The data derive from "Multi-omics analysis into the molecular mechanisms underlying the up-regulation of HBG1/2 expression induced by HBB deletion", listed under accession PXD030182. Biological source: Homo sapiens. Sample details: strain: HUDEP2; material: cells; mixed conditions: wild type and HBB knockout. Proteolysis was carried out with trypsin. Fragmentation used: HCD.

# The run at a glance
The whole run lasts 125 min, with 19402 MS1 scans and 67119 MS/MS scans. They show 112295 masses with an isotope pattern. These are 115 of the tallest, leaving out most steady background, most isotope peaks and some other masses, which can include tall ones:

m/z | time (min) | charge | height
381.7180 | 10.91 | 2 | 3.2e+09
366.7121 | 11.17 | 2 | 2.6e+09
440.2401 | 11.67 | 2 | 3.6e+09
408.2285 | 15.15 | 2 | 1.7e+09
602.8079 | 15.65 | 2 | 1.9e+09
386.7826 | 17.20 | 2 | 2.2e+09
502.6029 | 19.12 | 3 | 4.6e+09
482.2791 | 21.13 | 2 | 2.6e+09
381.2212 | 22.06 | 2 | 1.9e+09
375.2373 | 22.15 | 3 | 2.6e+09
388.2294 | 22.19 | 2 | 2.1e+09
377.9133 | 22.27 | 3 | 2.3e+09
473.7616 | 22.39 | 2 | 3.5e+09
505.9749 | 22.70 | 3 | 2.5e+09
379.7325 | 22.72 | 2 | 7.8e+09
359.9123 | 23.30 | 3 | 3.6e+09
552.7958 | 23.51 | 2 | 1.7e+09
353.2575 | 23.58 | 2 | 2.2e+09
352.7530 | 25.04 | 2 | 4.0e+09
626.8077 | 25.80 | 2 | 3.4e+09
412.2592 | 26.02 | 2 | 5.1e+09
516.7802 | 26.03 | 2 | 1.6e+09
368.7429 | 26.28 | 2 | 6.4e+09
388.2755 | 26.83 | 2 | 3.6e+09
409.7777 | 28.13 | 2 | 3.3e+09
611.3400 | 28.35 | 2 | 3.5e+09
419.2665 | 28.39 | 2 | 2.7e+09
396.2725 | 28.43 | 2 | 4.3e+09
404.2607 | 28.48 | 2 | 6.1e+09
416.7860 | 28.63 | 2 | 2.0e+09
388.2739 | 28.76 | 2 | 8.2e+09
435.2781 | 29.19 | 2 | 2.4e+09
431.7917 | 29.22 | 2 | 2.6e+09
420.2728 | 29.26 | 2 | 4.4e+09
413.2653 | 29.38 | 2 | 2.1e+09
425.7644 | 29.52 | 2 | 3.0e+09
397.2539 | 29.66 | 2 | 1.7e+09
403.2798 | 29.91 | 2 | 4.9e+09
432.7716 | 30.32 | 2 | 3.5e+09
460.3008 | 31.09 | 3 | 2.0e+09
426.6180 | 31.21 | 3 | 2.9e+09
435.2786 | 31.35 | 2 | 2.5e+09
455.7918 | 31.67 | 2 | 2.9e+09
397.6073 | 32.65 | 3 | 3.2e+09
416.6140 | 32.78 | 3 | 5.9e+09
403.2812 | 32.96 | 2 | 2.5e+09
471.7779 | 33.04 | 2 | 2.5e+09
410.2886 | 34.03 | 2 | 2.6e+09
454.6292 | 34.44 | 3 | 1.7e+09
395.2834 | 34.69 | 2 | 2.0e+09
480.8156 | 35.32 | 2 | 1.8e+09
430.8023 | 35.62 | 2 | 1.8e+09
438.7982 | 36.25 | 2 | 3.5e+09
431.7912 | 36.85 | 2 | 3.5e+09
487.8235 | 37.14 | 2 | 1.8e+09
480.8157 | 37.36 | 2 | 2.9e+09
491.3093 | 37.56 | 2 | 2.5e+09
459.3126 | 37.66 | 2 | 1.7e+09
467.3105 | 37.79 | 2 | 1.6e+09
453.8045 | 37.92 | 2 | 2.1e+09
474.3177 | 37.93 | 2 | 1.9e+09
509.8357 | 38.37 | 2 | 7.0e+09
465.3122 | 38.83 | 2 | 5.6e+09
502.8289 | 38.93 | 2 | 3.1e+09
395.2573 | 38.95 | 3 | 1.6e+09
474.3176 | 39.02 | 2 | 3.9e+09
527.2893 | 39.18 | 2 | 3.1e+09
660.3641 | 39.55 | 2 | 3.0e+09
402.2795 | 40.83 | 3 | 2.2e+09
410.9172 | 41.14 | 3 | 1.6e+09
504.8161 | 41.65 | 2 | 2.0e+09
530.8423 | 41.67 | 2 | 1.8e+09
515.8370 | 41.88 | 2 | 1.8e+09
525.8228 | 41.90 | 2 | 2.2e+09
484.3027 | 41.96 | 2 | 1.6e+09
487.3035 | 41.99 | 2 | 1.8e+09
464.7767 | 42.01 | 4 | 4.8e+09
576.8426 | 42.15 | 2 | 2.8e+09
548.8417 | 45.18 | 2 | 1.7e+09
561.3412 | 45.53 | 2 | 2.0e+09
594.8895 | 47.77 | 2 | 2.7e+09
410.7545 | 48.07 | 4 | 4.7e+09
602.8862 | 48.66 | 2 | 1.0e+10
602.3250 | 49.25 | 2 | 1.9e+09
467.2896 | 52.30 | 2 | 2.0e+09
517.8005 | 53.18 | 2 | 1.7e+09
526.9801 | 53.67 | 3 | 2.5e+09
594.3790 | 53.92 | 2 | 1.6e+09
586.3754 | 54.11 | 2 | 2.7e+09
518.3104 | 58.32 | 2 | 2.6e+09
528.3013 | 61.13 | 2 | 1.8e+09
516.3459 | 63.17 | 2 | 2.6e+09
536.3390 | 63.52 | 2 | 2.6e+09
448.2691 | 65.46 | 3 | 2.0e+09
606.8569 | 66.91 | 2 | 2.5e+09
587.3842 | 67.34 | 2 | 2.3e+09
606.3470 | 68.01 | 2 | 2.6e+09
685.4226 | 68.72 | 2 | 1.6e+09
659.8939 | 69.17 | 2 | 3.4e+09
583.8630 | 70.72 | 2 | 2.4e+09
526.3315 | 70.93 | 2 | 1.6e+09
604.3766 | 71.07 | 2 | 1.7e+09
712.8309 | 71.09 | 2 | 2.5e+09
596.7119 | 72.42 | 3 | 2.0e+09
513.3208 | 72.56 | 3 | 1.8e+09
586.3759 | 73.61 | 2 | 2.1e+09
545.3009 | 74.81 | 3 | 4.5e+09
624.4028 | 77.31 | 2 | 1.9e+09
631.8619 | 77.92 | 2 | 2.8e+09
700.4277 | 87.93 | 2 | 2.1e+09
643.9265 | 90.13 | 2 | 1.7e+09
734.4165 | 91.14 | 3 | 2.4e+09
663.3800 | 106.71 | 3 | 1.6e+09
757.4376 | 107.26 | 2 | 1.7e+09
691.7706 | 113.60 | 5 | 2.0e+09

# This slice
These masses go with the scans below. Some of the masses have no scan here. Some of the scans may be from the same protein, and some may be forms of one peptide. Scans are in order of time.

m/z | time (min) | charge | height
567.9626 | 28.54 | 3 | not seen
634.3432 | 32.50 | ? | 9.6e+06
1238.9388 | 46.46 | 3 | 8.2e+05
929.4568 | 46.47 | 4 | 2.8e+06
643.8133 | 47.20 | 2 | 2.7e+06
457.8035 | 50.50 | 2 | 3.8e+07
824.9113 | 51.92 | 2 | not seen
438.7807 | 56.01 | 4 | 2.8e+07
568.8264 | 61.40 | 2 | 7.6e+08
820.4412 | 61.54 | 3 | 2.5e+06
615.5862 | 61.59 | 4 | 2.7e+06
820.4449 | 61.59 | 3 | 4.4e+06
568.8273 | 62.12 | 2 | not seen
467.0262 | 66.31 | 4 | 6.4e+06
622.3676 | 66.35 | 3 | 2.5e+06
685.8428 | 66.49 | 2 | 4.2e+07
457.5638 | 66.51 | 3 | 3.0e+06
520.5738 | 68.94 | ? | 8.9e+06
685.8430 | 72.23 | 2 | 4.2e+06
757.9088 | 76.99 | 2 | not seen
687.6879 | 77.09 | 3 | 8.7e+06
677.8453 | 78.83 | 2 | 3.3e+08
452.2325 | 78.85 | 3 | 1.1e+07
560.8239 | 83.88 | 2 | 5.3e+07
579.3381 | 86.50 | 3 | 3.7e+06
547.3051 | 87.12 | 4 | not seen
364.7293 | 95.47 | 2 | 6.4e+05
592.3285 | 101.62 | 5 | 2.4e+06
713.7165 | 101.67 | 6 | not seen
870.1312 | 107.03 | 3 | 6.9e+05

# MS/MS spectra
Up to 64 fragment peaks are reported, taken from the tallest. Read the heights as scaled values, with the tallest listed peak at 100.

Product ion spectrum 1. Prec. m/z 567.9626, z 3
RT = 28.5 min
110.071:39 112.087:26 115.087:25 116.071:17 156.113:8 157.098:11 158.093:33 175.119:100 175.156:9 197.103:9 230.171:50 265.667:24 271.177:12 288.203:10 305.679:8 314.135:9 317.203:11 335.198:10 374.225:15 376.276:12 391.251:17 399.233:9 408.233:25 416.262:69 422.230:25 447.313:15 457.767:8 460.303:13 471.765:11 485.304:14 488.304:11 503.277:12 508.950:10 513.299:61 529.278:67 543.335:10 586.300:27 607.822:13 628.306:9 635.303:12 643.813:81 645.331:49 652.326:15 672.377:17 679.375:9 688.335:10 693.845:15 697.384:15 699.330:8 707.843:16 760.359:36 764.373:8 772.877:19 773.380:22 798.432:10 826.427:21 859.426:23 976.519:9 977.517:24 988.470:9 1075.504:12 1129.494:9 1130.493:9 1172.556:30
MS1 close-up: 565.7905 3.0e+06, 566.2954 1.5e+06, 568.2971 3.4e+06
Fragment ions: 175.12 is y1 +R, 288.20 is y2 +L, 416.26 is y3 +Q, 645.33 is y5 +ND, 760.36 is y6 +D, 859.43 is y7 +V, 988.47 is y8 +E, 1075.50 is y9 +S, 1172.56 is y10 +P, 317.20 is b1 +(tmt)-S, 374.23 is b2 +G, 265.67 is b3++ +R, 422.23 is b6++ +PSE, 471.77 is b7++ +V, 529.28 is b8++ +D, 586.30 is b9++ +N, 643.81 is b10++ +D, 707.84 is b11++ +Q, 158.09 is y1-NH3, 271.18 is y2-NH3, 399.23 is y3-NH3, 628.31 is y5-NH3, 513.30 is b3-NH3, 305.68 is b4-NH3++, 697.38 is b5-NH3, 826.43 is b6-NH3, 635.30 is b10-NH3++, 699.33 is b11-NH3++, 314.14 is internal PSE, 112.09 is imm. R-NH3, 230.17 is whole tag
Possible sequences:
1) (tmt)-SGRPSEVDNDQLR: 99%

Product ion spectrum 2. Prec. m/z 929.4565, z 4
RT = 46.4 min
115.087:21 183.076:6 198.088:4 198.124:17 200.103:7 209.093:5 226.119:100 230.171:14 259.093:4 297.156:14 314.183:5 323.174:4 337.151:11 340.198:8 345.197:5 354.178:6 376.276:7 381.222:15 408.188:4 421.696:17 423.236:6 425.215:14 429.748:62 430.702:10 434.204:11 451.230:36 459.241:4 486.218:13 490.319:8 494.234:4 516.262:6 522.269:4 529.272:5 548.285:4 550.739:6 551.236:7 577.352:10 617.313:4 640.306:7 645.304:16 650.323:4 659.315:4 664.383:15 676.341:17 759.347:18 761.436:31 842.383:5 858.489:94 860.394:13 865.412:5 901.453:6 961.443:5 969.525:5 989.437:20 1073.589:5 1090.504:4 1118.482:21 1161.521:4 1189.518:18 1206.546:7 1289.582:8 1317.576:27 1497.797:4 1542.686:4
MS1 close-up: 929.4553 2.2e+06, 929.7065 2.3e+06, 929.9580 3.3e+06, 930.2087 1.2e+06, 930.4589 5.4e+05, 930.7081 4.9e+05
Fragment ions: 376.28 is y1 +K(tmt), 490.32 is y2 +N, 577.35 is y3 +S, 664.38 is y4 +S, 761.44 is y5 +P, 381.22 is y5++, 858.49 is y6 +P, 429.75 is y6++, 1073.59 is y8 +SQ, 1497.80 is y12, 345.20 is b1 +(tmt)-D, 459.24 is b3 +GG, 516.26 is b4 +G, 645.30 is b5 +E, 759.35 is b6 +N, 860.39 is b7 +T, 989.44 is b8 +E, 1118.48 is b9 +E, 1189.52 is b10 +A, 1317.58 is b11 +Q, 1542.69 is b13 +PQ, 969.53 is y7-NH3, 842.38 is b7-H2O, 617.31 is a5, 961.44 is a8, 1161.52 is a10, 1289.58 is a11, 198.12 is internal QP-CO, 200.10 is internal AQ, 226.12 is internal QP, 259.09 is internal EE, 297.16 is internal AQP, 323.17 is internal PQP, 354.18 is internal QPQ, 425.22 is internal AQPQ, 451.23 is internal QPQP, 522.27 is internal PQPQA, 548.29 is internal PQPQP, 640.31 is internal PQAQSQ, 650.32 is internal PQPQAQ, 676.34 is internal PQPQPQ, 230.17 is whole tag
Possible sequences:
1) (tmt)-DGGGENTEEAQPQPQPQPQPQAQSQPPSSNK(tmt): 99%

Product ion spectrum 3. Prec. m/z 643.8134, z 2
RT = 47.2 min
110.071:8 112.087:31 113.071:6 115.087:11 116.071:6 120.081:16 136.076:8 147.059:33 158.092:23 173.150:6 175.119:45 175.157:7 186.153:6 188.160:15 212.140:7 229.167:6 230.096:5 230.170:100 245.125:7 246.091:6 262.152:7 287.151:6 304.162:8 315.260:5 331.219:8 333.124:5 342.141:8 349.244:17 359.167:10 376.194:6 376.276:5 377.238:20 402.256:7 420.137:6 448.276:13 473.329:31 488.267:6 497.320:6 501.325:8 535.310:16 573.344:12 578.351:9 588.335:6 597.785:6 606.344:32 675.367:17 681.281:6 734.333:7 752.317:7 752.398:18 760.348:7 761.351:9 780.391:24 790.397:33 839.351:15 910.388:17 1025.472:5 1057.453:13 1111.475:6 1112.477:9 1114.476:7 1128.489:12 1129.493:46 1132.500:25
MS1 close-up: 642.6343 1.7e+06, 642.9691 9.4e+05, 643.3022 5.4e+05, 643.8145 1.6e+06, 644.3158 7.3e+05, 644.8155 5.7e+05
Fragment ions: 175.12 is y1 +R, 262.15 is y2 +S, 376.19 is y3 +N, 681.28 is y5 +C[+71.0371]M, 752.32 is y6 +A, 839.35 is y7 +S, 910.39 is y8 +A, 377.24 is b1 +[+229.1629]-F, 448.28 is b2 +A, 535.31 is b3 +S, 606.34 is b4 +A, 780.39 is b5 +C[+71.0371], 1025.47 is b7 +MN, 158.09 is y1-NH3, 245.13 is y2-NH3, 359.17 is y3-NH3, 588.34 is b4-H2O, 349.24 is a1, 578.35 is a4, 752.40 is a5, 333.12 is internal SAC[+71.0371], 420.14 is internal C[+71.0371]MN, 112.09 is imm. R-NH3, 120.08 is imm. F, 230.17 is whole tag
Possible sequences:
1) [+229.1629]-FASAC[+71.0371]MNSR: 90%

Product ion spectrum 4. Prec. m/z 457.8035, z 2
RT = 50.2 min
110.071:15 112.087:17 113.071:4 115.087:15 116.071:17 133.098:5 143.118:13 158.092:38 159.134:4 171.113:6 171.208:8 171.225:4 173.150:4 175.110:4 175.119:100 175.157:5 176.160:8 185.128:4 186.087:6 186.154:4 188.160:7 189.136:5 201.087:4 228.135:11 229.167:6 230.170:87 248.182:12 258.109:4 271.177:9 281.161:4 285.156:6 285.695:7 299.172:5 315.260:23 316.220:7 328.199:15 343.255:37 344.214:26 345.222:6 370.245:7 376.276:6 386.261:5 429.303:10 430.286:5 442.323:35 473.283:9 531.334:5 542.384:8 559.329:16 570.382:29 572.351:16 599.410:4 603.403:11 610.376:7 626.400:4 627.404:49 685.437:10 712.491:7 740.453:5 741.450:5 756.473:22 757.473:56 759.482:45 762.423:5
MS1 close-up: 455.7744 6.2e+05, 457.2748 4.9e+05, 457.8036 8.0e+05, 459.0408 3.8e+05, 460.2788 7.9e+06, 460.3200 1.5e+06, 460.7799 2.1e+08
Fragment ions: none
Possible sequences: no reliable match

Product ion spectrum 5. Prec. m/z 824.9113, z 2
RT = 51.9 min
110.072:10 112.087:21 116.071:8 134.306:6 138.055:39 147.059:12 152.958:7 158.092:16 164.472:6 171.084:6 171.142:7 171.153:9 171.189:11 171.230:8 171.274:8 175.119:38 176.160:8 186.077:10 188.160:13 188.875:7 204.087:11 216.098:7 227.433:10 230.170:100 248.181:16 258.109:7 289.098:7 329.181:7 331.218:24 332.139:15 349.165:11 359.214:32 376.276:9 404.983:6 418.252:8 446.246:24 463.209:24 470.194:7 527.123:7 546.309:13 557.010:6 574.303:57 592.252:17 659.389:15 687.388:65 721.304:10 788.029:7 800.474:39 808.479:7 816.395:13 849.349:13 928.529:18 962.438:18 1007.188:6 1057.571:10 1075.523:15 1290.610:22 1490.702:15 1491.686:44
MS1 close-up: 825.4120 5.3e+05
Fragment ions: 175.12 is y1 +R, 349.17 is y2 +C[+71.0371], 463.21 is y3 +N, 592.25 is y4 +E, 849.35 is y6 +QE, 962.44 is y7 +L, 1075.52 is y8 +L, 1290.61 is y10 +SQ, 359.21 is b1 +[+229.1629]-E, 446.25 is b2 +S, 574.30 is b3 +Q, 687.39 is b4 +L, 800.47 is b5 +L, 928.53 is b6 +Q, 1057.57 is b7 +E, 158.09 is y1-NH3, 332.14 is y2-NH3, 331.22 is a1, 418.25 is a2, 546.31 is a3, 659.39 is a4, 816.40 is parent-NH3++, 216.10 is internal SQ, 258.11 is internal QE, 289.10 is internal NC[+71.0371], 329.18 is internal SQL, 112.09 is imm. R-NH3, 230.17 is whole tag
Possible sequences:
1) [+229.1629]-ESQLLQEENC[+71.0371]R: 90%

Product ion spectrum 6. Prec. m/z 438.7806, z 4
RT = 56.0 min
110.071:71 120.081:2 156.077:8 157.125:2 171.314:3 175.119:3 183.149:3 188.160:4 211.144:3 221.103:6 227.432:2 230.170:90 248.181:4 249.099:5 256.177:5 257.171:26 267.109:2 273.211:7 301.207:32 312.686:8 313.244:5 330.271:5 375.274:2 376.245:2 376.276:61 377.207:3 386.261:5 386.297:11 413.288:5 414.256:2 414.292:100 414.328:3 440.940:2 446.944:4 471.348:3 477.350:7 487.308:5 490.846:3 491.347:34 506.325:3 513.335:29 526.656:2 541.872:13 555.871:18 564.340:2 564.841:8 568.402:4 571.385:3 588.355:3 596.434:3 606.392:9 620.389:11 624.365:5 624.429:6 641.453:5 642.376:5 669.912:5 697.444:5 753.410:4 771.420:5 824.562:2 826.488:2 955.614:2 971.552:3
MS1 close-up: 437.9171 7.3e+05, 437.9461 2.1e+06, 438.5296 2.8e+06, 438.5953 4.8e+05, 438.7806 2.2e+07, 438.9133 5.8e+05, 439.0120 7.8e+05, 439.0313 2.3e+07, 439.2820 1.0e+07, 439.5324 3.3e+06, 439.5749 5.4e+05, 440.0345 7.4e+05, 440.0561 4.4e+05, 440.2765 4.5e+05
Fragment ions: 376.28 is y1 +K(tmt), 513.34 is y2 +H, 257.17 is y2++, 642.38 is y3 +E, 771.42 is y4 +E, 564.84 is y5++ +K(tmt), 669.91 is y7++ +PL, 446.94 is y7+++, 301.21 is b1 +(tmt)-A, 414.29 is b2 +L, 624.43 is b4 +PL, 491.35 is b5++ +K(tmt), 555.87 is b6++ +E, 620.39 is b7++ +E, 624.37 is y3-H2O, 312.69 is y3-H2O++, 753.41 is y4-H2O, 377.21 is y4-H2O++, 273.21 is a1, 386.30 is a2, 596.43 is a4, 183.15 is internal LP-CO, 211.14 is internal LP, 249.10 is internal EH-H2O, 267.11 is internal EH, 471.35 is internal LK(tmt), 487.31 is internal K(tmt)E, 568.40 is internal PLK(tmt), 697.44 is internal PLK(tmt)E, 826.49 is internal PLK(tmt)EE, 110.07 is imm. H, 230.17 is whole tag
Possible sequences:
1) (tmt)-ALPLK(tmt)EEHK(tmt): 99%

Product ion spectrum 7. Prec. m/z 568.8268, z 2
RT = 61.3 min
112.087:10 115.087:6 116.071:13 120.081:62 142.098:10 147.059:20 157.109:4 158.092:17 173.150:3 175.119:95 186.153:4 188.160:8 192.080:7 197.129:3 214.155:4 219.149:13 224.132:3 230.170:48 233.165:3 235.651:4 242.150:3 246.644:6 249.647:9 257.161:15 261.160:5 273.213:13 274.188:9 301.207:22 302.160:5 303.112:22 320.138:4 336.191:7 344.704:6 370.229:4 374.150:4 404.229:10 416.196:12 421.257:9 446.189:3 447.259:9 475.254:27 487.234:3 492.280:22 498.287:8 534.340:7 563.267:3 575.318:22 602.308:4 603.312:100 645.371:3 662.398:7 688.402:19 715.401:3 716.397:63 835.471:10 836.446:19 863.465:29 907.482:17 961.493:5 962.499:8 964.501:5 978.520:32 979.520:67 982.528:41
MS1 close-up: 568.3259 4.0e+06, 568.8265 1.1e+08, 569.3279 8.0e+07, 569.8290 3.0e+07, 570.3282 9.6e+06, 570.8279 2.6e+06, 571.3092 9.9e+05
Fragment ions: 175.12 is y1 +R, 274.19 is y2 +V, 421.26 is y3 +F, 534.34 is y4 +I, 662.40 is y5 +Q, 836.45 is y6 +C[+71.0371], 301.21 is b1 +[+229.1629]-A, 475.25 is b2 +C[+71.0371], 603.31 is b3 +Q, 716.40 is b4 +I, 863.47 is b5 +F, 157.11 is y1-H2O, 158.09 is y1-NH3, 257.16 is y2-NH3, 404.23 is y3-NH3, 645.37 is y5-NH3, 273.21 is a1, 447.26 is a2, 575.32 is a3, 688.40 is a4, 835.47 is a5, 214.16 is internal QI-CO, 233.17 is internal IF-CO, 242.15 is internal QI, 261.16 is internal IF, 303.11 is internal C[+71.0371]Q, 416.20 is internal C[+71.0371]QI, 563.27 is internal C[+71.0371]QIF, 112.09 is imm. R-NH3, 120.08 is imm. F, 230.17 is whole tag
Possible sequences:
1) [+229.1629]-AC[+71.0371]QIFVR: 90%

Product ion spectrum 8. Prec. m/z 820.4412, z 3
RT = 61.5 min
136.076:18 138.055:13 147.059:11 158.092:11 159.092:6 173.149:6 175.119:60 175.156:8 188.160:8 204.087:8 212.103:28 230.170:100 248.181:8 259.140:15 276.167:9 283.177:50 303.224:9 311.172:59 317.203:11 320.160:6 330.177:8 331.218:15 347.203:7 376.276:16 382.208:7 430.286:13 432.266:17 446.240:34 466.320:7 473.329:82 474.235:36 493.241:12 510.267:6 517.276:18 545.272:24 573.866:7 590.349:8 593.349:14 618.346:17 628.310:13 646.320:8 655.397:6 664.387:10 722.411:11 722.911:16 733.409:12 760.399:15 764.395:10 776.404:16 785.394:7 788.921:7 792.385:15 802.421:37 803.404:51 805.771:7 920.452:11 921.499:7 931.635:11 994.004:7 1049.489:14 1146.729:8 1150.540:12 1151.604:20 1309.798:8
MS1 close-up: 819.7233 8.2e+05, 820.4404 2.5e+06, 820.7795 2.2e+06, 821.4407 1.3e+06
Fragment ions: 376.28 is y1 +K[+229.1629], 473.33 is y2 +P, 931.64 is y4 +TK[+229.1629], 466.32 is y4++, 1146.73 is y6 +SQ, 573.87 is y6++, 1309.80 is y7 +Y, 655.40 is y7++, 921.50 is y11++, 331.22 is b1 +[+229.1629]-T, 432.27 is b2 +T, 618.35 is b3 +W, 792.39 is b4 +C[+71.0371], 920.45 is b5 +Q, 1049.49 is b6 +E, 1150.54 is b7 +T, 994.00 is b12++, 303.22 is a1, 590.35 is a3, 764.40 is a4, 136.08 is imm. Y, 159.09 is imm. W, 230.17 is whole tag
Possible sequences:
1) [+229.1629]-TTWC[+71.0371]QETYSQTK[+229.1629]PK[+229.1629]: 90%

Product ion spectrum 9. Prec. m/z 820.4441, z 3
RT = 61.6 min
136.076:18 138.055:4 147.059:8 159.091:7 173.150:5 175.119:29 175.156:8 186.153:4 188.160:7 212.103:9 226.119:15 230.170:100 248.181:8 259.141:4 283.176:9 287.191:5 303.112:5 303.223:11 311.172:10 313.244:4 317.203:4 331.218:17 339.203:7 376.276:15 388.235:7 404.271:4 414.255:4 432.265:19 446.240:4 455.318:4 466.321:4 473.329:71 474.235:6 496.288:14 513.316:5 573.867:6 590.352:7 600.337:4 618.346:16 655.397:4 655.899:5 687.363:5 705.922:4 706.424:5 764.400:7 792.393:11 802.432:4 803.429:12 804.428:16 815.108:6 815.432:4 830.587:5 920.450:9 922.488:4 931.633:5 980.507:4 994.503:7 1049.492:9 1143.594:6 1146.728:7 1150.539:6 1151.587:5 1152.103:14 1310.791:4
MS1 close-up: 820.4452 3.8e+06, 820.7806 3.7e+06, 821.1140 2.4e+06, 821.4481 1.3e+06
Same precursor as scan 8 and at about the same time. The peaks in common include scan 8's b7, y1, y2, y4, y4++, y6, y6++ and y7++.
Fragment ions: 376.28 is y1 +K[+229.1629], 473.33 is y2 +P, 830.59 is y3 +K[+229.1629], 931.63 is y4 +T, 466.32 is y4++, 1146.73 is y6 +SQ, 573.87 is y6++, 655.40 is y7++ +Y, 705.92 is y8++ +T, 331.22 is b1 +[+229.1629]-T, 432.27 is b2 +T, 618.35 is b3 +W, 792.39 is b4 +C[+71.0371], 920.45 is b5 +Q, 1049.49 is b6 +E, 1150.54 is b7 +T, 455.32 is y2-H2O, 414.26 is b2-H2O, 600.34 is b3-H2O, 303.22 is a1, 404.27 is a2, 590.35 is a3, 764.40 is a4, 303.11 is internal C[+71.0371]Q, 136.08 is imm. Y, 159.09 is imm. W, 230.17 is whole tag, 655.90 is y7++ isotope, 706.42 is y8++ isotope
Possible sequences:
1) [+229.1629]-TTWC[+71.0371]QETYSQTK[+229.1629]PK[+229.1629]: 90%

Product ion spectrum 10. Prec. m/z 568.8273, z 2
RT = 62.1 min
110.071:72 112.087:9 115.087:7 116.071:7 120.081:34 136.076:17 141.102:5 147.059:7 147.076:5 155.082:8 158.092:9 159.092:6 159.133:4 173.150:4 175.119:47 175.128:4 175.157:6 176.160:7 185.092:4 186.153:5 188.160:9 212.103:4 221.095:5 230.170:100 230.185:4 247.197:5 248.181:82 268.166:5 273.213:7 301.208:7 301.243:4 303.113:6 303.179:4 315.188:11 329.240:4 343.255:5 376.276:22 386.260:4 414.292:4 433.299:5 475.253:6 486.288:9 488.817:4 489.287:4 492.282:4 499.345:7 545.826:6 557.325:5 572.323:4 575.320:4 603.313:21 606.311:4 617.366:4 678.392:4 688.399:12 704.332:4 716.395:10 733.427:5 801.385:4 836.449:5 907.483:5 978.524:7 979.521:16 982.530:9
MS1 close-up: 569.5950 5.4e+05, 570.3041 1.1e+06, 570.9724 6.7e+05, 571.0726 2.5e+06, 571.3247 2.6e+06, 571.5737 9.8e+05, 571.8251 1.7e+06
Same precursor as scan 7. Shared peaks include that scan's b1, b2, b3, b4, y1 and y6.
Fragment ions: 175.12 is y1 +R, 836.45 is y6, 301.21 is b1 +[+229.1629]-A, 475.25 is b2 +C[+71.0371], 603.31 is b3 +Q, 716.40 is b4 +I, 158.09 is y1-NH3, 273.21 is a1, 575.32 is a3, 688.40 is a4, 112.09 is imm. R-NH3, 120.08 is imm. F, 230.17 is whole tag
Possible sequences:
1) [+229.1629]-AC[+71.0371]QIFVR: 90%

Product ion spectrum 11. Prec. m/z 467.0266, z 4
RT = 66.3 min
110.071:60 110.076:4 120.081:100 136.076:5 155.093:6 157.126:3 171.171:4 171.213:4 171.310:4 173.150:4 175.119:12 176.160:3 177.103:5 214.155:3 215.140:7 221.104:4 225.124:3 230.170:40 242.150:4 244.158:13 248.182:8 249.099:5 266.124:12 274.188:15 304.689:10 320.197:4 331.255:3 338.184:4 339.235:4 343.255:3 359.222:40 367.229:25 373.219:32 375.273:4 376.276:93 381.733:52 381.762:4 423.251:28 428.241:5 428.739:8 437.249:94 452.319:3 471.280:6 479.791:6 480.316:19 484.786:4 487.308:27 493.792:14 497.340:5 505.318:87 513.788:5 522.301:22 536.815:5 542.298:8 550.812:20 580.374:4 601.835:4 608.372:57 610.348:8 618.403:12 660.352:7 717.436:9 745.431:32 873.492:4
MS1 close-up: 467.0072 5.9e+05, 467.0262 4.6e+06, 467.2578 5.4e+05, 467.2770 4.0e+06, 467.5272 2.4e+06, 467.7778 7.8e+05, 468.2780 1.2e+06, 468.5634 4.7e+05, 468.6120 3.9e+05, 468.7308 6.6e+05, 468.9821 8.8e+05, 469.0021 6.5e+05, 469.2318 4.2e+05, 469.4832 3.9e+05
Fragment ions: 376.28 is y1 +K(tmt), 505.32 is y2 +E, 618.40 is y3 +L, 367.23 is b1 +(tmt)-H, 480.32 is b2 +I, 608.37 is b3 +Q, 304.69 is b3++, 745.43 is b4 +H, 373.22 is b4++, 873.49 is b5 +Q, 437.25 is b5++, 493.79 is b6++ +L, 522.30 is b7++ +G, 550.81 is b8++ +G, 487.31 is y2-H2O, 244.16 is y2-H2O++, 428.24 is b5-H2O++, 428.74 is b5-NH3++, 484.79 is b6-H2O++, 513.79 is b7-NH3++, 542.30 is b8-NH3++, 339.24 is a1, 452.32 is a2, 580.37 is a3, 717.44 is a4, 214.16 is internal IQ-CO, 242.15 is internal IQ, 266.12 is internal QH, 110.07 is imm. H, 120.08 is imm. F, 230.17 is whole tag
Possible sequences:
1) (tmt)-HIQHQLGGFLEK(tmt): 99%

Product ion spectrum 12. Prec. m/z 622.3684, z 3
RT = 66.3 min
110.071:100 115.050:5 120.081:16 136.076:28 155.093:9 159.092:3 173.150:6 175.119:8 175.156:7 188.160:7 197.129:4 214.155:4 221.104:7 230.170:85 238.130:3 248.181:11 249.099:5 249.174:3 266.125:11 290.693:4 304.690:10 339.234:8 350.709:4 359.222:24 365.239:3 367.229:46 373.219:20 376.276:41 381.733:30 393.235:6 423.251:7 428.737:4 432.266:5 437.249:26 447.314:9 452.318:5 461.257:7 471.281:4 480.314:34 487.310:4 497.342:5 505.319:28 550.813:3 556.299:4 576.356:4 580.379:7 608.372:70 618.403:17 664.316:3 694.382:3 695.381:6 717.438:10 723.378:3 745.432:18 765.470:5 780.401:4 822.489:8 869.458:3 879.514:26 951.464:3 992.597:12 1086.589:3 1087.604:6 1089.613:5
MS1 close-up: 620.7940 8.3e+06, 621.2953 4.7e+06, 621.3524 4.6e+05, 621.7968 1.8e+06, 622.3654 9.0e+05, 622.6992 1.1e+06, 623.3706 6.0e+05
Same neutral mass as scan 11, in a different charge state and at about the same time. The peaks in common include scan 11's b3++, b4, b4++, b5++, b8++, y1, y2 and y3.
Fragment ions: 376.28 is y1 +K(tmt), 505.32 is y2 +E, 618.40 is y3 +L, 765.47 is y4 +F, 822.49 is y5 +G, 879.51 is y6 +G, 992.60 is y7 +L, 367.23 is b1 +(tmt)-H, 480.31 is b2 +I, 608.37 is b3 +Q, 304.69 is b3++, 745.43 is b4 +H, 373.22 is b4++, 437.25 is b5++ +Q, 550.81 is b8++ +LGG, 487.31 is y2-H2O, 428.74 is b5-NH3++, 339.23 is a1, 452.32 is a2, 580.38 is a3, 717.44 is a4, 115.05 is internal GG, 238.13 is internal QH-CO, 266.13 is internal QH, 110.07 is imm. H, 120.08 is imm. F, 230.17 is whole tag
Possible sequences:
1) (tmt)-HIQHQLGGFLEK(tmt): 99%

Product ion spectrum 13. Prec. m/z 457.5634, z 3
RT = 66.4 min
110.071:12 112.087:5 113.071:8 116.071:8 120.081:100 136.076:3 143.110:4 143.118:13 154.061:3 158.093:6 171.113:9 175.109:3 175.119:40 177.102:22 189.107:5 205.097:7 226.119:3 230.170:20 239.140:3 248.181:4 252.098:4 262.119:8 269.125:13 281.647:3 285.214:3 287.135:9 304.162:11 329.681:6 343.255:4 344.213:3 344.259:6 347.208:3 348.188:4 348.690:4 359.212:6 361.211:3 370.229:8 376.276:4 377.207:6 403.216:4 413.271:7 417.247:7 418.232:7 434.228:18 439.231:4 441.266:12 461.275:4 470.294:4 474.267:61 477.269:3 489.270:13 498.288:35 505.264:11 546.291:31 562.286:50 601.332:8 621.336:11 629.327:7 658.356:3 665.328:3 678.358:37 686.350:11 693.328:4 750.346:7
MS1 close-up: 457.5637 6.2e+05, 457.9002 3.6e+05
Fragment ions: 175.12 is y1 +R, 304.16 is y2 +E, 417.25 is y3 +L, 474.27 is y4 +G, 621.34 is y5 +F, 678.36 is y6 +G, 377.21 is b1 +(tmt)-M(ox), 434.23 is b2 +G, 505.26 is b3 +A, 562.29 is b4 +G, 693.33 is b5 +M, 750.35 is b6 +G, 158.09 is y1-NH3, 287.14 is y2-NH3, 370.23 is b2-CH4SO, 441.27 is b3-CH4SO, 498.29 is b4-CH4SO, 629.33 is b5-CH4SO, 686.35 is b6-CH4SO, 477.27 is a3, 665.33 is a5, 143.12 is internal GL-CO, 171.11 is internal GL, 177.10 is internal GF-CO, 205.10 is internal GF, 262.12 is internal GFG, 112.09 is imm. R-NH3, 120.08 is imm. F, 230.17 is whole tag
Possible sequences:
1) (tmt)-M(ox)GAGMGFGLER: 85%
2) (tmt)-MGAGM(ox)GFGLER: 10%

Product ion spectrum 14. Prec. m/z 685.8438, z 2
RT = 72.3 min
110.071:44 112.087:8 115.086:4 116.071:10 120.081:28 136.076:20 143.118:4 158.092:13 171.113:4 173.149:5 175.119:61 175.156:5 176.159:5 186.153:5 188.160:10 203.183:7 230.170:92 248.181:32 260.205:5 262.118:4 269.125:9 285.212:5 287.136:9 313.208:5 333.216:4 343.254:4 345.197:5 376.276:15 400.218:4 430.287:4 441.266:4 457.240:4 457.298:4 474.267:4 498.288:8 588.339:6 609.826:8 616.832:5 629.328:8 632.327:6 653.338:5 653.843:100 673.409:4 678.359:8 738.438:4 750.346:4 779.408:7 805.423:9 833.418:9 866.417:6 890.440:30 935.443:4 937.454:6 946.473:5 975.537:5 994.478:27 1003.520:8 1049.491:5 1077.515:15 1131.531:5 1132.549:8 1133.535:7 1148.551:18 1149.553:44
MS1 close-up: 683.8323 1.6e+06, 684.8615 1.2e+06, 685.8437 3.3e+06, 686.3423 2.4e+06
The same neutral mass as scan 13, in a different charge state, but 6 min later. Recurring here: scan 13's b6, y1, y4 and y6.
Fragment ions: 175.12 is y1 +R, 474.27 is y4 +GLE, 678.36 is y6 +GF, 866.42 is y8 +GM, 937.45 is y9 +A, 994.48 is y10 +G, 750.35 is b6, 158.09 is y1-NH3, 287.14 is y2-NH3, 400.22 is y3-NH3, 457.24 is y4-NH3, 441.27 is b3-CH4SO, 498.29 is b4-CH4SO, 629.33 is b5-CH4SO, 833.42 is b7-CH4SO, 890.44 is b8-CH4SO, 1003.52 is b9-CH4SO, 653.84 is parent-CH4SO++, 262.12 is internal GFG, 112.09 is imm. R-NH3, 120.08 is imm. F, 230.17 is whole tag
Possible sequences:
1) (tmt)-M(ox)GAGMGFGLER: 99%

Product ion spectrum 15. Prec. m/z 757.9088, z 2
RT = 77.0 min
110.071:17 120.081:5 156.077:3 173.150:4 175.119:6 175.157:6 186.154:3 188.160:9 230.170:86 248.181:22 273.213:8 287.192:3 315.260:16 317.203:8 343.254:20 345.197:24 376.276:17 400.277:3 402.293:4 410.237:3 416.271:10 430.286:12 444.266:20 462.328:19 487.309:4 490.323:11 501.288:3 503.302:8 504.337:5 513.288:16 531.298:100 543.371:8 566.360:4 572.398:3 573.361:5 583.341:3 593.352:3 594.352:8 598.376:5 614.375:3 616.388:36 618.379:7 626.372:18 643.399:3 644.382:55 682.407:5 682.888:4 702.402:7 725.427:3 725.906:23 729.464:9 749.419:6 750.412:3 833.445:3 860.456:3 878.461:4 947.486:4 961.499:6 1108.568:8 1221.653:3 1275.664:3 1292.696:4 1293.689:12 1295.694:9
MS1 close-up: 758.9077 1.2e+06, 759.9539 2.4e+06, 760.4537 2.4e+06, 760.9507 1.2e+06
Fragment ions: 376.28 is y1 +K(tmt), 504.34 is y2 +Q, 618.38 is y3 +N, 749.42 is y4 +M, 878.46 is y5 +E, 343.25 is b1 +(tmt)-L, 490.32 is b2 +F, 487.31 is y2-NH3, 860.46 is y5-H2O, 961.50 is y6-CH4SO, 1108.57 is y7-CH4SO, 573.36 is b3-CH4SO, 702.40 is b4-CH4SO, 833.45 is b5-CH4SO, 947.49 is b6-CH4SO, 315.26 is a1, 462.33 is a2, 725.91 is parent-CH4SO++, 120.08 is imm. F, 230.17 is whole tag
Possible sequences:
1) (tmt)-LFM(ox)EMNQK(tmt): 95%

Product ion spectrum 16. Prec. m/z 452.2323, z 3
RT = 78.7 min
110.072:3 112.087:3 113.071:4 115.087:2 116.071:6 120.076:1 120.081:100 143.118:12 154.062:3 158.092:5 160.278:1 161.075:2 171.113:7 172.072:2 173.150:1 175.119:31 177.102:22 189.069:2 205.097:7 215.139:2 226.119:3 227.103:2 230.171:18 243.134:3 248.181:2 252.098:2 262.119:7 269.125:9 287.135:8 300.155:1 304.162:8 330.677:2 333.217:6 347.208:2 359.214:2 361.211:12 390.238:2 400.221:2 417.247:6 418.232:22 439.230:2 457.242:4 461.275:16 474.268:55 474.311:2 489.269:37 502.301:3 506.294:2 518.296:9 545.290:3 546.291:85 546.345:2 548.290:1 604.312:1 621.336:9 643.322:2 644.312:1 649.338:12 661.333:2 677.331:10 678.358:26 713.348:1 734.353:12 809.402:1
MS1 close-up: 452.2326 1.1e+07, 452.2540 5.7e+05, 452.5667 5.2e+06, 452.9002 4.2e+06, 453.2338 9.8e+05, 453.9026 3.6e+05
Relative to scan 13, the neutral mass is about 15.99 Da lighter. Shared peaks include scan 13's y1, y2, y3, y4, y5 and y6. Shifted by that mass: scan 13's b1 to 361.21, b2 to 418.23, b3 to 489.27, b4 to 546.29, b5 to 677.33.
Fragment ions: 175.12 is y1 +R, 304.16 is y2 +E, 417.25 is y3 +L, 474.27 is y4 +G, 621.34 is y5 +F, 678.36 is y6 +G, 809.40 is y7 +M, 361.21 is b1 +(tmt)-M, 418.23 is b2 +G, 489.27 is b3 +A, 546.29 is b4 +G, 677.33 is b5 +M, 734.35 is b6 +G, 158.09 is y1-NH3, 287.14 is y2-NH3, 457.24 is y4-NH3, 604.31 is y5-NH3, 661.33 is y6-NH3, 330.68 is y6-H2O++, 400.22 is b2-H2O, 333.22 is a1, 390.24 is a2, 461.28 is a3, 518.30 is a4, 649.34 is a5, 143.12 is internal GL-CO, 161.08 is internal GM-CO, 171.11 is internal GL, 177.10 is internal GF-CO, 189.07 is internal GM, 205.10 is internal GF, 215.14 is internal LE-CO, 243.13 is internal LE, 262.12 is internal GFG, 300.16 is internal GLE, 112.09 is imm. R-NH3, 120.08 is imm. F, 230.17 is whole tag
Possible sequences:
1) (tmt)-MGAGMGFGLER: 99%

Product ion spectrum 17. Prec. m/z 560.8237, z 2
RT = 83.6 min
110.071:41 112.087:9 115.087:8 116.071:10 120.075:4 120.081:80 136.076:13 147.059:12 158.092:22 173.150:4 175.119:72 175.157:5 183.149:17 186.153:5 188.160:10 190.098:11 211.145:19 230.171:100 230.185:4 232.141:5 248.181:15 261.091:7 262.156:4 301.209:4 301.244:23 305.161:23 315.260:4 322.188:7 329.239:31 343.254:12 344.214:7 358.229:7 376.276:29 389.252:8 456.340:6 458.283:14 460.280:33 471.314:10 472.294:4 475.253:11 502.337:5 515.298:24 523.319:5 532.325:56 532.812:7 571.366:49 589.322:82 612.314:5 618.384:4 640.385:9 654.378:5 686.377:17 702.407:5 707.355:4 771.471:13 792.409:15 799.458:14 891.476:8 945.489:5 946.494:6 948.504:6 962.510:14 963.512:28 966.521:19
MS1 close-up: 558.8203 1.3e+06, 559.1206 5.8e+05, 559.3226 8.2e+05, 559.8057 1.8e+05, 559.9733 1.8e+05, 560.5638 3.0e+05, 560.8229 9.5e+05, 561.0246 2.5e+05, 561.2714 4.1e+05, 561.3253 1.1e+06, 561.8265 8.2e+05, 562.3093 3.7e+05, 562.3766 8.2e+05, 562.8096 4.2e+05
Fragment ions: 175.12 is y1 +R, 322.19 is y2 +F, 532.33 is y4 +PL, 792.41 is y6 +ME, 329.24 is b1 +(tmt)-V, 460.28 is b2 +M, 589.32 is b3 +E, 686.38 is b4 +P, 799.46 is b5 +L, 158.09 is y1-NH3, 305.16 is y2-NH3, 515.30 is y4-NH3, 301.24 is a1, 183.15 is internal PL-CO, 211.15 is internal PL, 261.09 is internal ME, 112.09 is imm. R-NH3, 120.08 is imm. F, 230.17 is whole tag
Possible sequences:
1) (tmt)-VMEPLFR: 99%

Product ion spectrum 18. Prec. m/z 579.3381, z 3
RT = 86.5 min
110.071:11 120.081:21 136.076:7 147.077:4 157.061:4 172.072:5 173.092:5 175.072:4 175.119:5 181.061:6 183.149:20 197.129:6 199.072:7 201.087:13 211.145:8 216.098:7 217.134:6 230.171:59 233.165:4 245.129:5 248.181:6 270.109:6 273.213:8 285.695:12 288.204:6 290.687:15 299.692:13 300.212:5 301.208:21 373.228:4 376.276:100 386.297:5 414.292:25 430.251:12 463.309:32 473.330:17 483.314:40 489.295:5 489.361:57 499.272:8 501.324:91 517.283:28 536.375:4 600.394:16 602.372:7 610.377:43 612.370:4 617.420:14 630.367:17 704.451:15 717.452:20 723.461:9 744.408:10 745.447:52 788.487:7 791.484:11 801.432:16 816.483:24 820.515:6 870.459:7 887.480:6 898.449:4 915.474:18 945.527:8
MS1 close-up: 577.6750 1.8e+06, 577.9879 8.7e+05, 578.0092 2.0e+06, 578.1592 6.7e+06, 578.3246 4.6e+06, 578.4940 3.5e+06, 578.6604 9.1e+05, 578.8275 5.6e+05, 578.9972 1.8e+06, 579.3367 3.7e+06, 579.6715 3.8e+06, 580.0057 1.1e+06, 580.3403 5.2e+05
Fragment ions: 376.28 is y1 +K(tmt), 489.36 is y2 +L, 617.42 is y3 +Q, 704.45 is y4 +S, 791.48 is y5 +S, 301.21 is b1 +(tmt)-A, 414.29 is b2 +L, 501.32 is b3 +S, 745.45 is b5 +PF, 816.48 is b6 +A, 945.53 is b7 +E, 600.39 is y3-NH3, 483.31 is b3-H2O, 273.21 is a1, 386.30 is a2, 473.33 is a3, 717.45 is a5, 788.49 is a6, 147.08 is internal SS-CO, 157.06 is internal SS-H2O, 173.09 is internal AE-CO, 175.07 is internal SS, 201.09 is internal AE, 216.10 is internal SQ, 217.13 is internal PF-CO, 245.13 is internal PF, 120.08 is imm. F, 230.17 is whole tag
Possible sequences:
1) (tmt)-ALSPFAESSQLK(tmt): 99%
Probable second peptide in the scan: (tmt)-AESLNGNPLFSK(tmt)/3 at m/z 579.00, with 430.25 is b2, 463.31 is y2, 517.28 is b3, 610.38 is y3, 630.37 is b4, 723.46 is y4, 744.41 is b5, 801.43 is b6, 820.52 is y5, 915.47 is b7

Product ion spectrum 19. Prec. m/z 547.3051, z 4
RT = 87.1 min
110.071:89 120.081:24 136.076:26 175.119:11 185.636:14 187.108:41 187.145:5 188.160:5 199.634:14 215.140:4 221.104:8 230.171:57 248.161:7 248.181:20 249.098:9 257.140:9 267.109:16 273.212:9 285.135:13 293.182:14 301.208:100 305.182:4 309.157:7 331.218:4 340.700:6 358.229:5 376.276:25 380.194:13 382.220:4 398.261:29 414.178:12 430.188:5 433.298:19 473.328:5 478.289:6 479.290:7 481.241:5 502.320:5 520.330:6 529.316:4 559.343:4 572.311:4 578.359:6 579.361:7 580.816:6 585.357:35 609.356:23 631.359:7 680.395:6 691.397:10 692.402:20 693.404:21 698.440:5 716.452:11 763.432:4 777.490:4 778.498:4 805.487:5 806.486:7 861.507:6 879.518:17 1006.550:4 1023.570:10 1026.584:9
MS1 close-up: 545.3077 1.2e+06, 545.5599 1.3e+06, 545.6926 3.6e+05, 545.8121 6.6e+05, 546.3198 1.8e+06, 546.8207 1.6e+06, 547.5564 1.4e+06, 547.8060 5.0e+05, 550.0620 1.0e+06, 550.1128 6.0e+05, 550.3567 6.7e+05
Fragment ions: 376.28 is y1 +K(tmt), 433.30 is y2 +G, 520.33 is y3 +S, 716.45 is y5 +LT(-h2o), 879.52 is y6 +Y, 1026.58 is y7 +F, 301.21 is b1 +(tmt)-A, 398.26 is b2 +P, 609.36 is b4 +PN, 680.40 is b5 +A, 1023.57 is b8 +TLE, 580.82 is b9++ +H, 502.32 is y3-H2O, 585.36 is y4-H2O, 293.18 is y4-H2O++, 698.44 is y5-H2O, 861.51 is y6-H2O, 763.43 is b6-H2O, 1006.55 is b8-NH3, 273.21 is a1, 187.15 is internal TL-CO, 215.14 is internal TL, 249.10 is internal EH-H2O, 257.14 is internal HF-CO, 267.11 is internal EH, 285.14 is internal HF, 309.16 is internal PPN, 380.19 is internal LEH, 414.18 is internal EHF, 481.24 is internal TLEH, 110.07 is imm. H, 120.08 is imm. F, 136.08 is imm. Y, 230.17 is whole tag
Possible sequences:
1) (tmt)-APPNATLEHFYLT(-h2o)SGK(tmt): 80%
2) (tmt)-APPNATLEHFYLTS(-h2o)GK(tmt): 10%

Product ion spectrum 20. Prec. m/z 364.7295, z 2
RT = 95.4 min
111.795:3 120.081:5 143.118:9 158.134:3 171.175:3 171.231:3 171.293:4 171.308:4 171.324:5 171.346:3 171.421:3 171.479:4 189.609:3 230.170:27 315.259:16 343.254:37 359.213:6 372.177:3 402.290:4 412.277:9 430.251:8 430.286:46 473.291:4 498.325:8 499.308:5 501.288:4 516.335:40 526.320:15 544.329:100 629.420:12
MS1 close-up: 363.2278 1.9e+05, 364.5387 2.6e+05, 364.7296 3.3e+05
Fragment ions: none
Possible sequences: no reliable match

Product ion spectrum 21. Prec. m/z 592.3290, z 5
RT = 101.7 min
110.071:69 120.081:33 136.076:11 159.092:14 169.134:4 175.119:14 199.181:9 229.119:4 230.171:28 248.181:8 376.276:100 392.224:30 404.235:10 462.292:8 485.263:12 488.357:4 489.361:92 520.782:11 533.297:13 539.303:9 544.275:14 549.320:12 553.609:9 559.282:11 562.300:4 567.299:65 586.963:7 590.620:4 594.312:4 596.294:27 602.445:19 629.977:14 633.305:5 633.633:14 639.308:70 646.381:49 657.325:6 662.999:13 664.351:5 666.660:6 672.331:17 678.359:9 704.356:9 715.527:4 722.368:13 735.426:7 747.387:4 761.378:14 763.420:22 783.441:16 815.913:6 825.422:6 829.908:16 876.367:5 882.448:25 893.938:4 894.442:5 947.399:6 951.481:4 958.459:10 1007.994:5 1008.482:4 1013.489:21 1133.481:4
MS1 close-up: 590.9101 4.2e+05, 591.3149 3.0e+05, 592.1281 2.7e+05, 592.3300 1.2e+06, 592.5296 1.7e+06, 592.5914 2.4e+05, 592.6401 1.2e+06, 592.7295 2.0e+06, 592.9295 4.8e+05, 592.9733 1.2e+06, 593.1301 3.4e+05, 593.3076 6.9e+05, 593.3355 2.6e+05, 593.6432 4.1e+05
Fragment ions: 376.28 is y1 +K(tmt), 489.36 is y2 +I, 602.45 is y3 +L, 715.53 is y4 +L, 533.30 is b3 +(tmt)-MTA, 646.38 is b4 +L, 783.44 is b5 +H, 392.22 is b5++, 485.26 is b6++ +W, 520.78 is b7++ +A, 704.36 is b10++ +TEH, 761.38 is b11++ +N, 829.91 is b12++ +H, 553.61 is b12+++, 893.94 is b13++ +Q, 596.29 is b13+++, 958.46 is b14++ +E, 639.31 is b14+++, 1007.99 is b15++ +V, 672.33 is b15+++, 562.30 is b8-H2O++, 229.12 is internal EV, 110.07 is imm. H, 159.09 is imm. W, 230.17 is whole tag, 894.44 is b13++ isotope
Possible sequences:
1) (tmt)-MTALHWATEHNHQEVVELLIK(tmt): 99%

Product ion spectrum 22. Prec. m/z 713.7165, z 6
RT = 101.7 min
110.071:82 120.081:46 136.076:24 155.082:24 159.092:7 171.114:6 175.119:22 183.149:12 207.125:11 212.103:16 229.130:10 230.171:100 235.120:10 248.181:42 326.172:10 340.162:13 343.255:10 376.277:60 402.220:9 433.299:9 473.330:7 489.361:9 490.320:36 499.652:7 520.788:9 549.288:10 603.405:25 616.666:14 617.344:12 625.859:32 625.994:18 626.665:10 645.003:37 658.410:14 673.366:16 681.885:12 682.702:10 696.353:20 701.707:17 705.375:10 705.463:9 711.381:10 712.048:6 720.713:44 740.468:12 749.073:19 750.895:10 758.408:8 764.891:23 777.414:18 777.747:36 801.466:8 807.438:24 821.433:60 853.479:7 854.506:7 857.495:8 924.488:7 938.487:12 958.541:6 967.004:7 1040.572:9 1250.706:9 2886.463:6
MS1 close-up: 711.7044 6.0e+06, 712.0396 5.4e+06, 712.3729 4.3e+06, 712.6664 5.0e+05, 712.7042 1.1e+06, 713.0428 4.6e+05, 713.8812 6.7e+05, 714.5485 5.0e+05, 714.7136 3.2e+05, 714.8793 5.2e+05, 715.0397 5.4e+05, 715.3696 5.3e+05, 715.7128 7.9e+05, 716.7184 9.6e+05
Fragment ions: 376.28 is y1 +K(tmt), 490.32 is y2 +N, 603.41 is y3 +L, 740.47 is y4 +H, 854.51 is y5 +N, 1040.57 is y7 +DA, 520.79 is y7++, 1250.71 is y9 +PI, 625.86 is y9++, 402.22 is b2 +(tmt)-GD, 549.29 is b3 +F, 696.35 is b4 +F, 764.89 is b11++, 821.43 is b12++ +L, 938.49 is b14++ +PH, 625.99 is b14+++, 967.00 is b15++ +G, 645.00 is b15+++, 682.70 is b16+++ +L, 701.71 is b17+++ +G, 720.71 is b18+++ +G, 758.41 is b19+++ +I, 777.41 is b20+++ +G, 617.34 is y9-NH3++, 155.08 is internal GP, 171.11 is internal GL, 207.13 is internal PH-CO, 212.10 is internal GPG, 235.12 is internal PH, 326.17 is internal PID, 340.16 is internal PGGQ, 110.07 is imm. H, 120.08 is imm. F, 230.17 is whole tag, 777.75 is b20+++ isotope
Possible sequences:
1) (tmt)-GDFFPPERPQQLPHGLGGIGMGLGPGGQPIDANHLNK(tmt): 99%

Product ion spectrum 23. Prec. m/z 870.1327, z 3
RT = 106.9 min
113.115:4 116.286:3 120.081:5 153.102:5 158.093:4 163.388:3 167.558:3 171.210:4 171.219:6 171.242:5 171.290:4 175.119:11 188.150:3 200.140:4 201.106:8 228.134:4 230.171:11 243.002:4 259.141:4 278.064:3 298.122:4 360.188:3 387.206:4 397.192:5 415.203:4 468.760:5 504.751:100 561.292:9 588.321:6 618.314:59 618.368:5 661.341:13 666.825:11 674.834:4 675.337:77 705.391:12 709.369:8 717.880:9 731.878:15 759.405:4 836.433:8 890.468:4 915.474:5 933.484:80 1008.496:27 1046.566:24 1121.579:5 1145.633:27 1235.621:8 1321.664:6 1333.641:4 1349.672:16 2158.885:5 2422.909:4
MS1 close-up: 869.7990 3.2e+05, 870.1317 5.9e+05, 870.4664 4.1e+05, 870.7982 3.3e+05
Fragment ions: 175.12 is y1 +R, 705.39 is y7, 836.43 is y8 +M, 933.48 is y9 +P, 1046.57 is y10 +I, 1145.63 is y11 +V, 1008.50 is b7, 504.75 is b7++, 1121.58 is b8 +I, 561.29 is b8++, 1235.62 is b9 +N, 618.31 is b9++, 1349.67 is b10 +N, 675.34 is b10++, 731.88 is b11++ +I, 158.09 is y1-NH3, 259.14 is y2-NH3, 360.19 is y3-NH3, 915.47 is y9-H2O, 666.83 is b10-NH3++, 1321.66 is a10, 200.14 is internal IN-CO, 228.13 is internal IN, 415.20 is internal PMSV, 120.08 is imm. F, 230.17 is whole tag
Possible sequences:
1) (tmt)-RGESSFDINNIVIPMSVAATTR selected as M+1: 99%

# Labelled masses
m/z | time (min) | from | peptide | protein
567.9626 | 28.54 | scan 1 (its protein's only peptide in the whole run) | (tmt)-SGRPSEVDNDQLR | SETMAR (rests on one peptide)
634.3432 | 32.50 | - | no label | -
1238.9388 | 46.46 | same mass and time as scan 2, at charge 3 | (tmt)-DGGGENTEEAQPQPQPQPQPQAQSQPPSSNK(tmt) | PPP2R5D
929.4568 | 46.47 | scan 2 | (tmt)-DGGGENTEEAQPQPQPQPQPQAQSQPPSSNK(tmt) | PPP2R5D
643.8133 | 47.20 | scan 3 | [+229.1629]-FASAC[+71.0371]MNSR | SAMD9L (or a close relative)
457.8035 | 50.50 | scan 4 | no label | -
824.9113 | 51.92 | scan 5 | [+229.1629]-ESQLLQEENC[+71.0371]R | SAMD9L
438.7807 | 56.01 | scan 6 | (tmt)-ALPLK(tmt)EEHK(tmt) | PPP2R5D (or a close relative)
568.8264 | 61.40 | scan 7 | [+229.1629]-AC[+71.0371]QIFVR | HNRNPM
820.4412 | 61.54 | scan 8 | [+229.1629]-TTWC[+71.0371]QETYSQTK[+229.1629]PK[+229.1629] | APOO
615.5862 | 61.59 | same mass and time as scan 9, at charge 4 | [+229.1629]-TTWC[+71.0371]QETYSQTK[+229.1629]PK[+229.1629] | APOO
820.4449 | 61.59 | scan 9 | [+229.1629]-TTWC[+71.0371]QETYSQTK[+229.1629]PK[+229.1629] | APOO
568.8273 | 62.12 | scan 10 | [+229.1629]-AC[+71.0371]QIFVR | HNRNPM
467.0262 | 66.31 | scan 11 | (tmt)-HIQHQLGGFLEK(tmt) | KANSL1
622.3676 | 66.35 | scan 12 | (tmt)-HIQHQLGGFLEK(tmt) | KANSL1
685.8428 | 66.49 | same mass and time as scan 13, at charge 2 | (tmt)-M(ox)GAGMGFGLER (site uncertain) | HNRNPM
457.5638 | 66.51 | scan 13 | (tmt)-M(ox)GAGMGFGLER (site uncertain) | HNRNPM
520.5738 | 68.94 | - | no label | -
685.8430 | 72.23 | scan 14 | (tmt)-M(ox)GAGMGFGLER | HNRNPM
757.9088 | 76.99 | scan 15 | (tmt)-LFM(ox)EMNQK(tmt) | PPP2R5D (or a close relative)
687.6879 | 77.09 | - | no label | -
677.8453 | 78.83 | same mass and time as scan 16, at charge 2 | (tmt)-MGAGMGFGLER | HNRNPM
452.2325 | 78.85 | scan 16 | (tmt)-MGAGMGFGLER | HNRNPM
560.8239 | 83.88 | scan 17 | (tmt)-VMEPLFR | PPP2R5D
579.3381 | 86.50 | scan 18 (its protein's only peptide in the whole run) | (tmt)-ALSPFAESSQLK(tmt) | TWNK (rests on one peptide)
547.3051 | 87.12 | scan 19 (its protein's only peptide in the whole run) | (tmt)-APPNATLEHFYLT(-h2o)SGK(tmt) (site uncertain) | CERS2 (rests on one peptide)
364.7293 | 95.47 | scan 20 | no label | -
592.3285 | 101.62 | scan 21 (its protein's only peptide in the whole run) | (tmt)-MTALHWATEHNHQEVVELLIK(tmt) | GABPB1 (rests on one peptide)
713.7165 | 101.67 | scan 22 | (tmt)-GDFFPPERPQQLPHGLGGIGMGLGPGGQPIDANHLNK(tmt) | HNRNPM
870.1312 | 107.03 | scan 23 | (tmt)-RGESSFDINNIVIPMSVAATTR selected as M+1 | KANSL1

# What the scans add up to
- Scans 2, 6, 15 and 17: 4 peptides of Serine/threonine-protein phosphatase 2A 56 kDa regulatory subunit delta isoform (PPP2R5D, Q14738). These scans cover residues 27-57, 312-320, 399-405 and 472-479 of its 602 residues. 2 of the peptides could also come from a close relative.
- Scans 3 and 5: 2 peptides of Sterile alpha motif domain-containing protein 9-like (SAMD9L, Q8IVG5). These scans cover residues 224-232 and 1319-1329 of its 1584 residues. 1 of the peptides could also come from a close relative.
- Scans 7, 10, 13, 14, 16 and 22: 3 peptides of Heterogeneous nuclear ribonucleoprotein M (HNRNPM, P52272). These scans cover residues 286-322, 486-496 and 652-658 of its 730 residues.
- Scans 11, 12 and 23: 2 peptides of KAT8 regulatory NSL complex subunit 1 (KANSL1, Q7Z3B3). These scans cover residues 316-327 and 855-876 of its 1105 residues.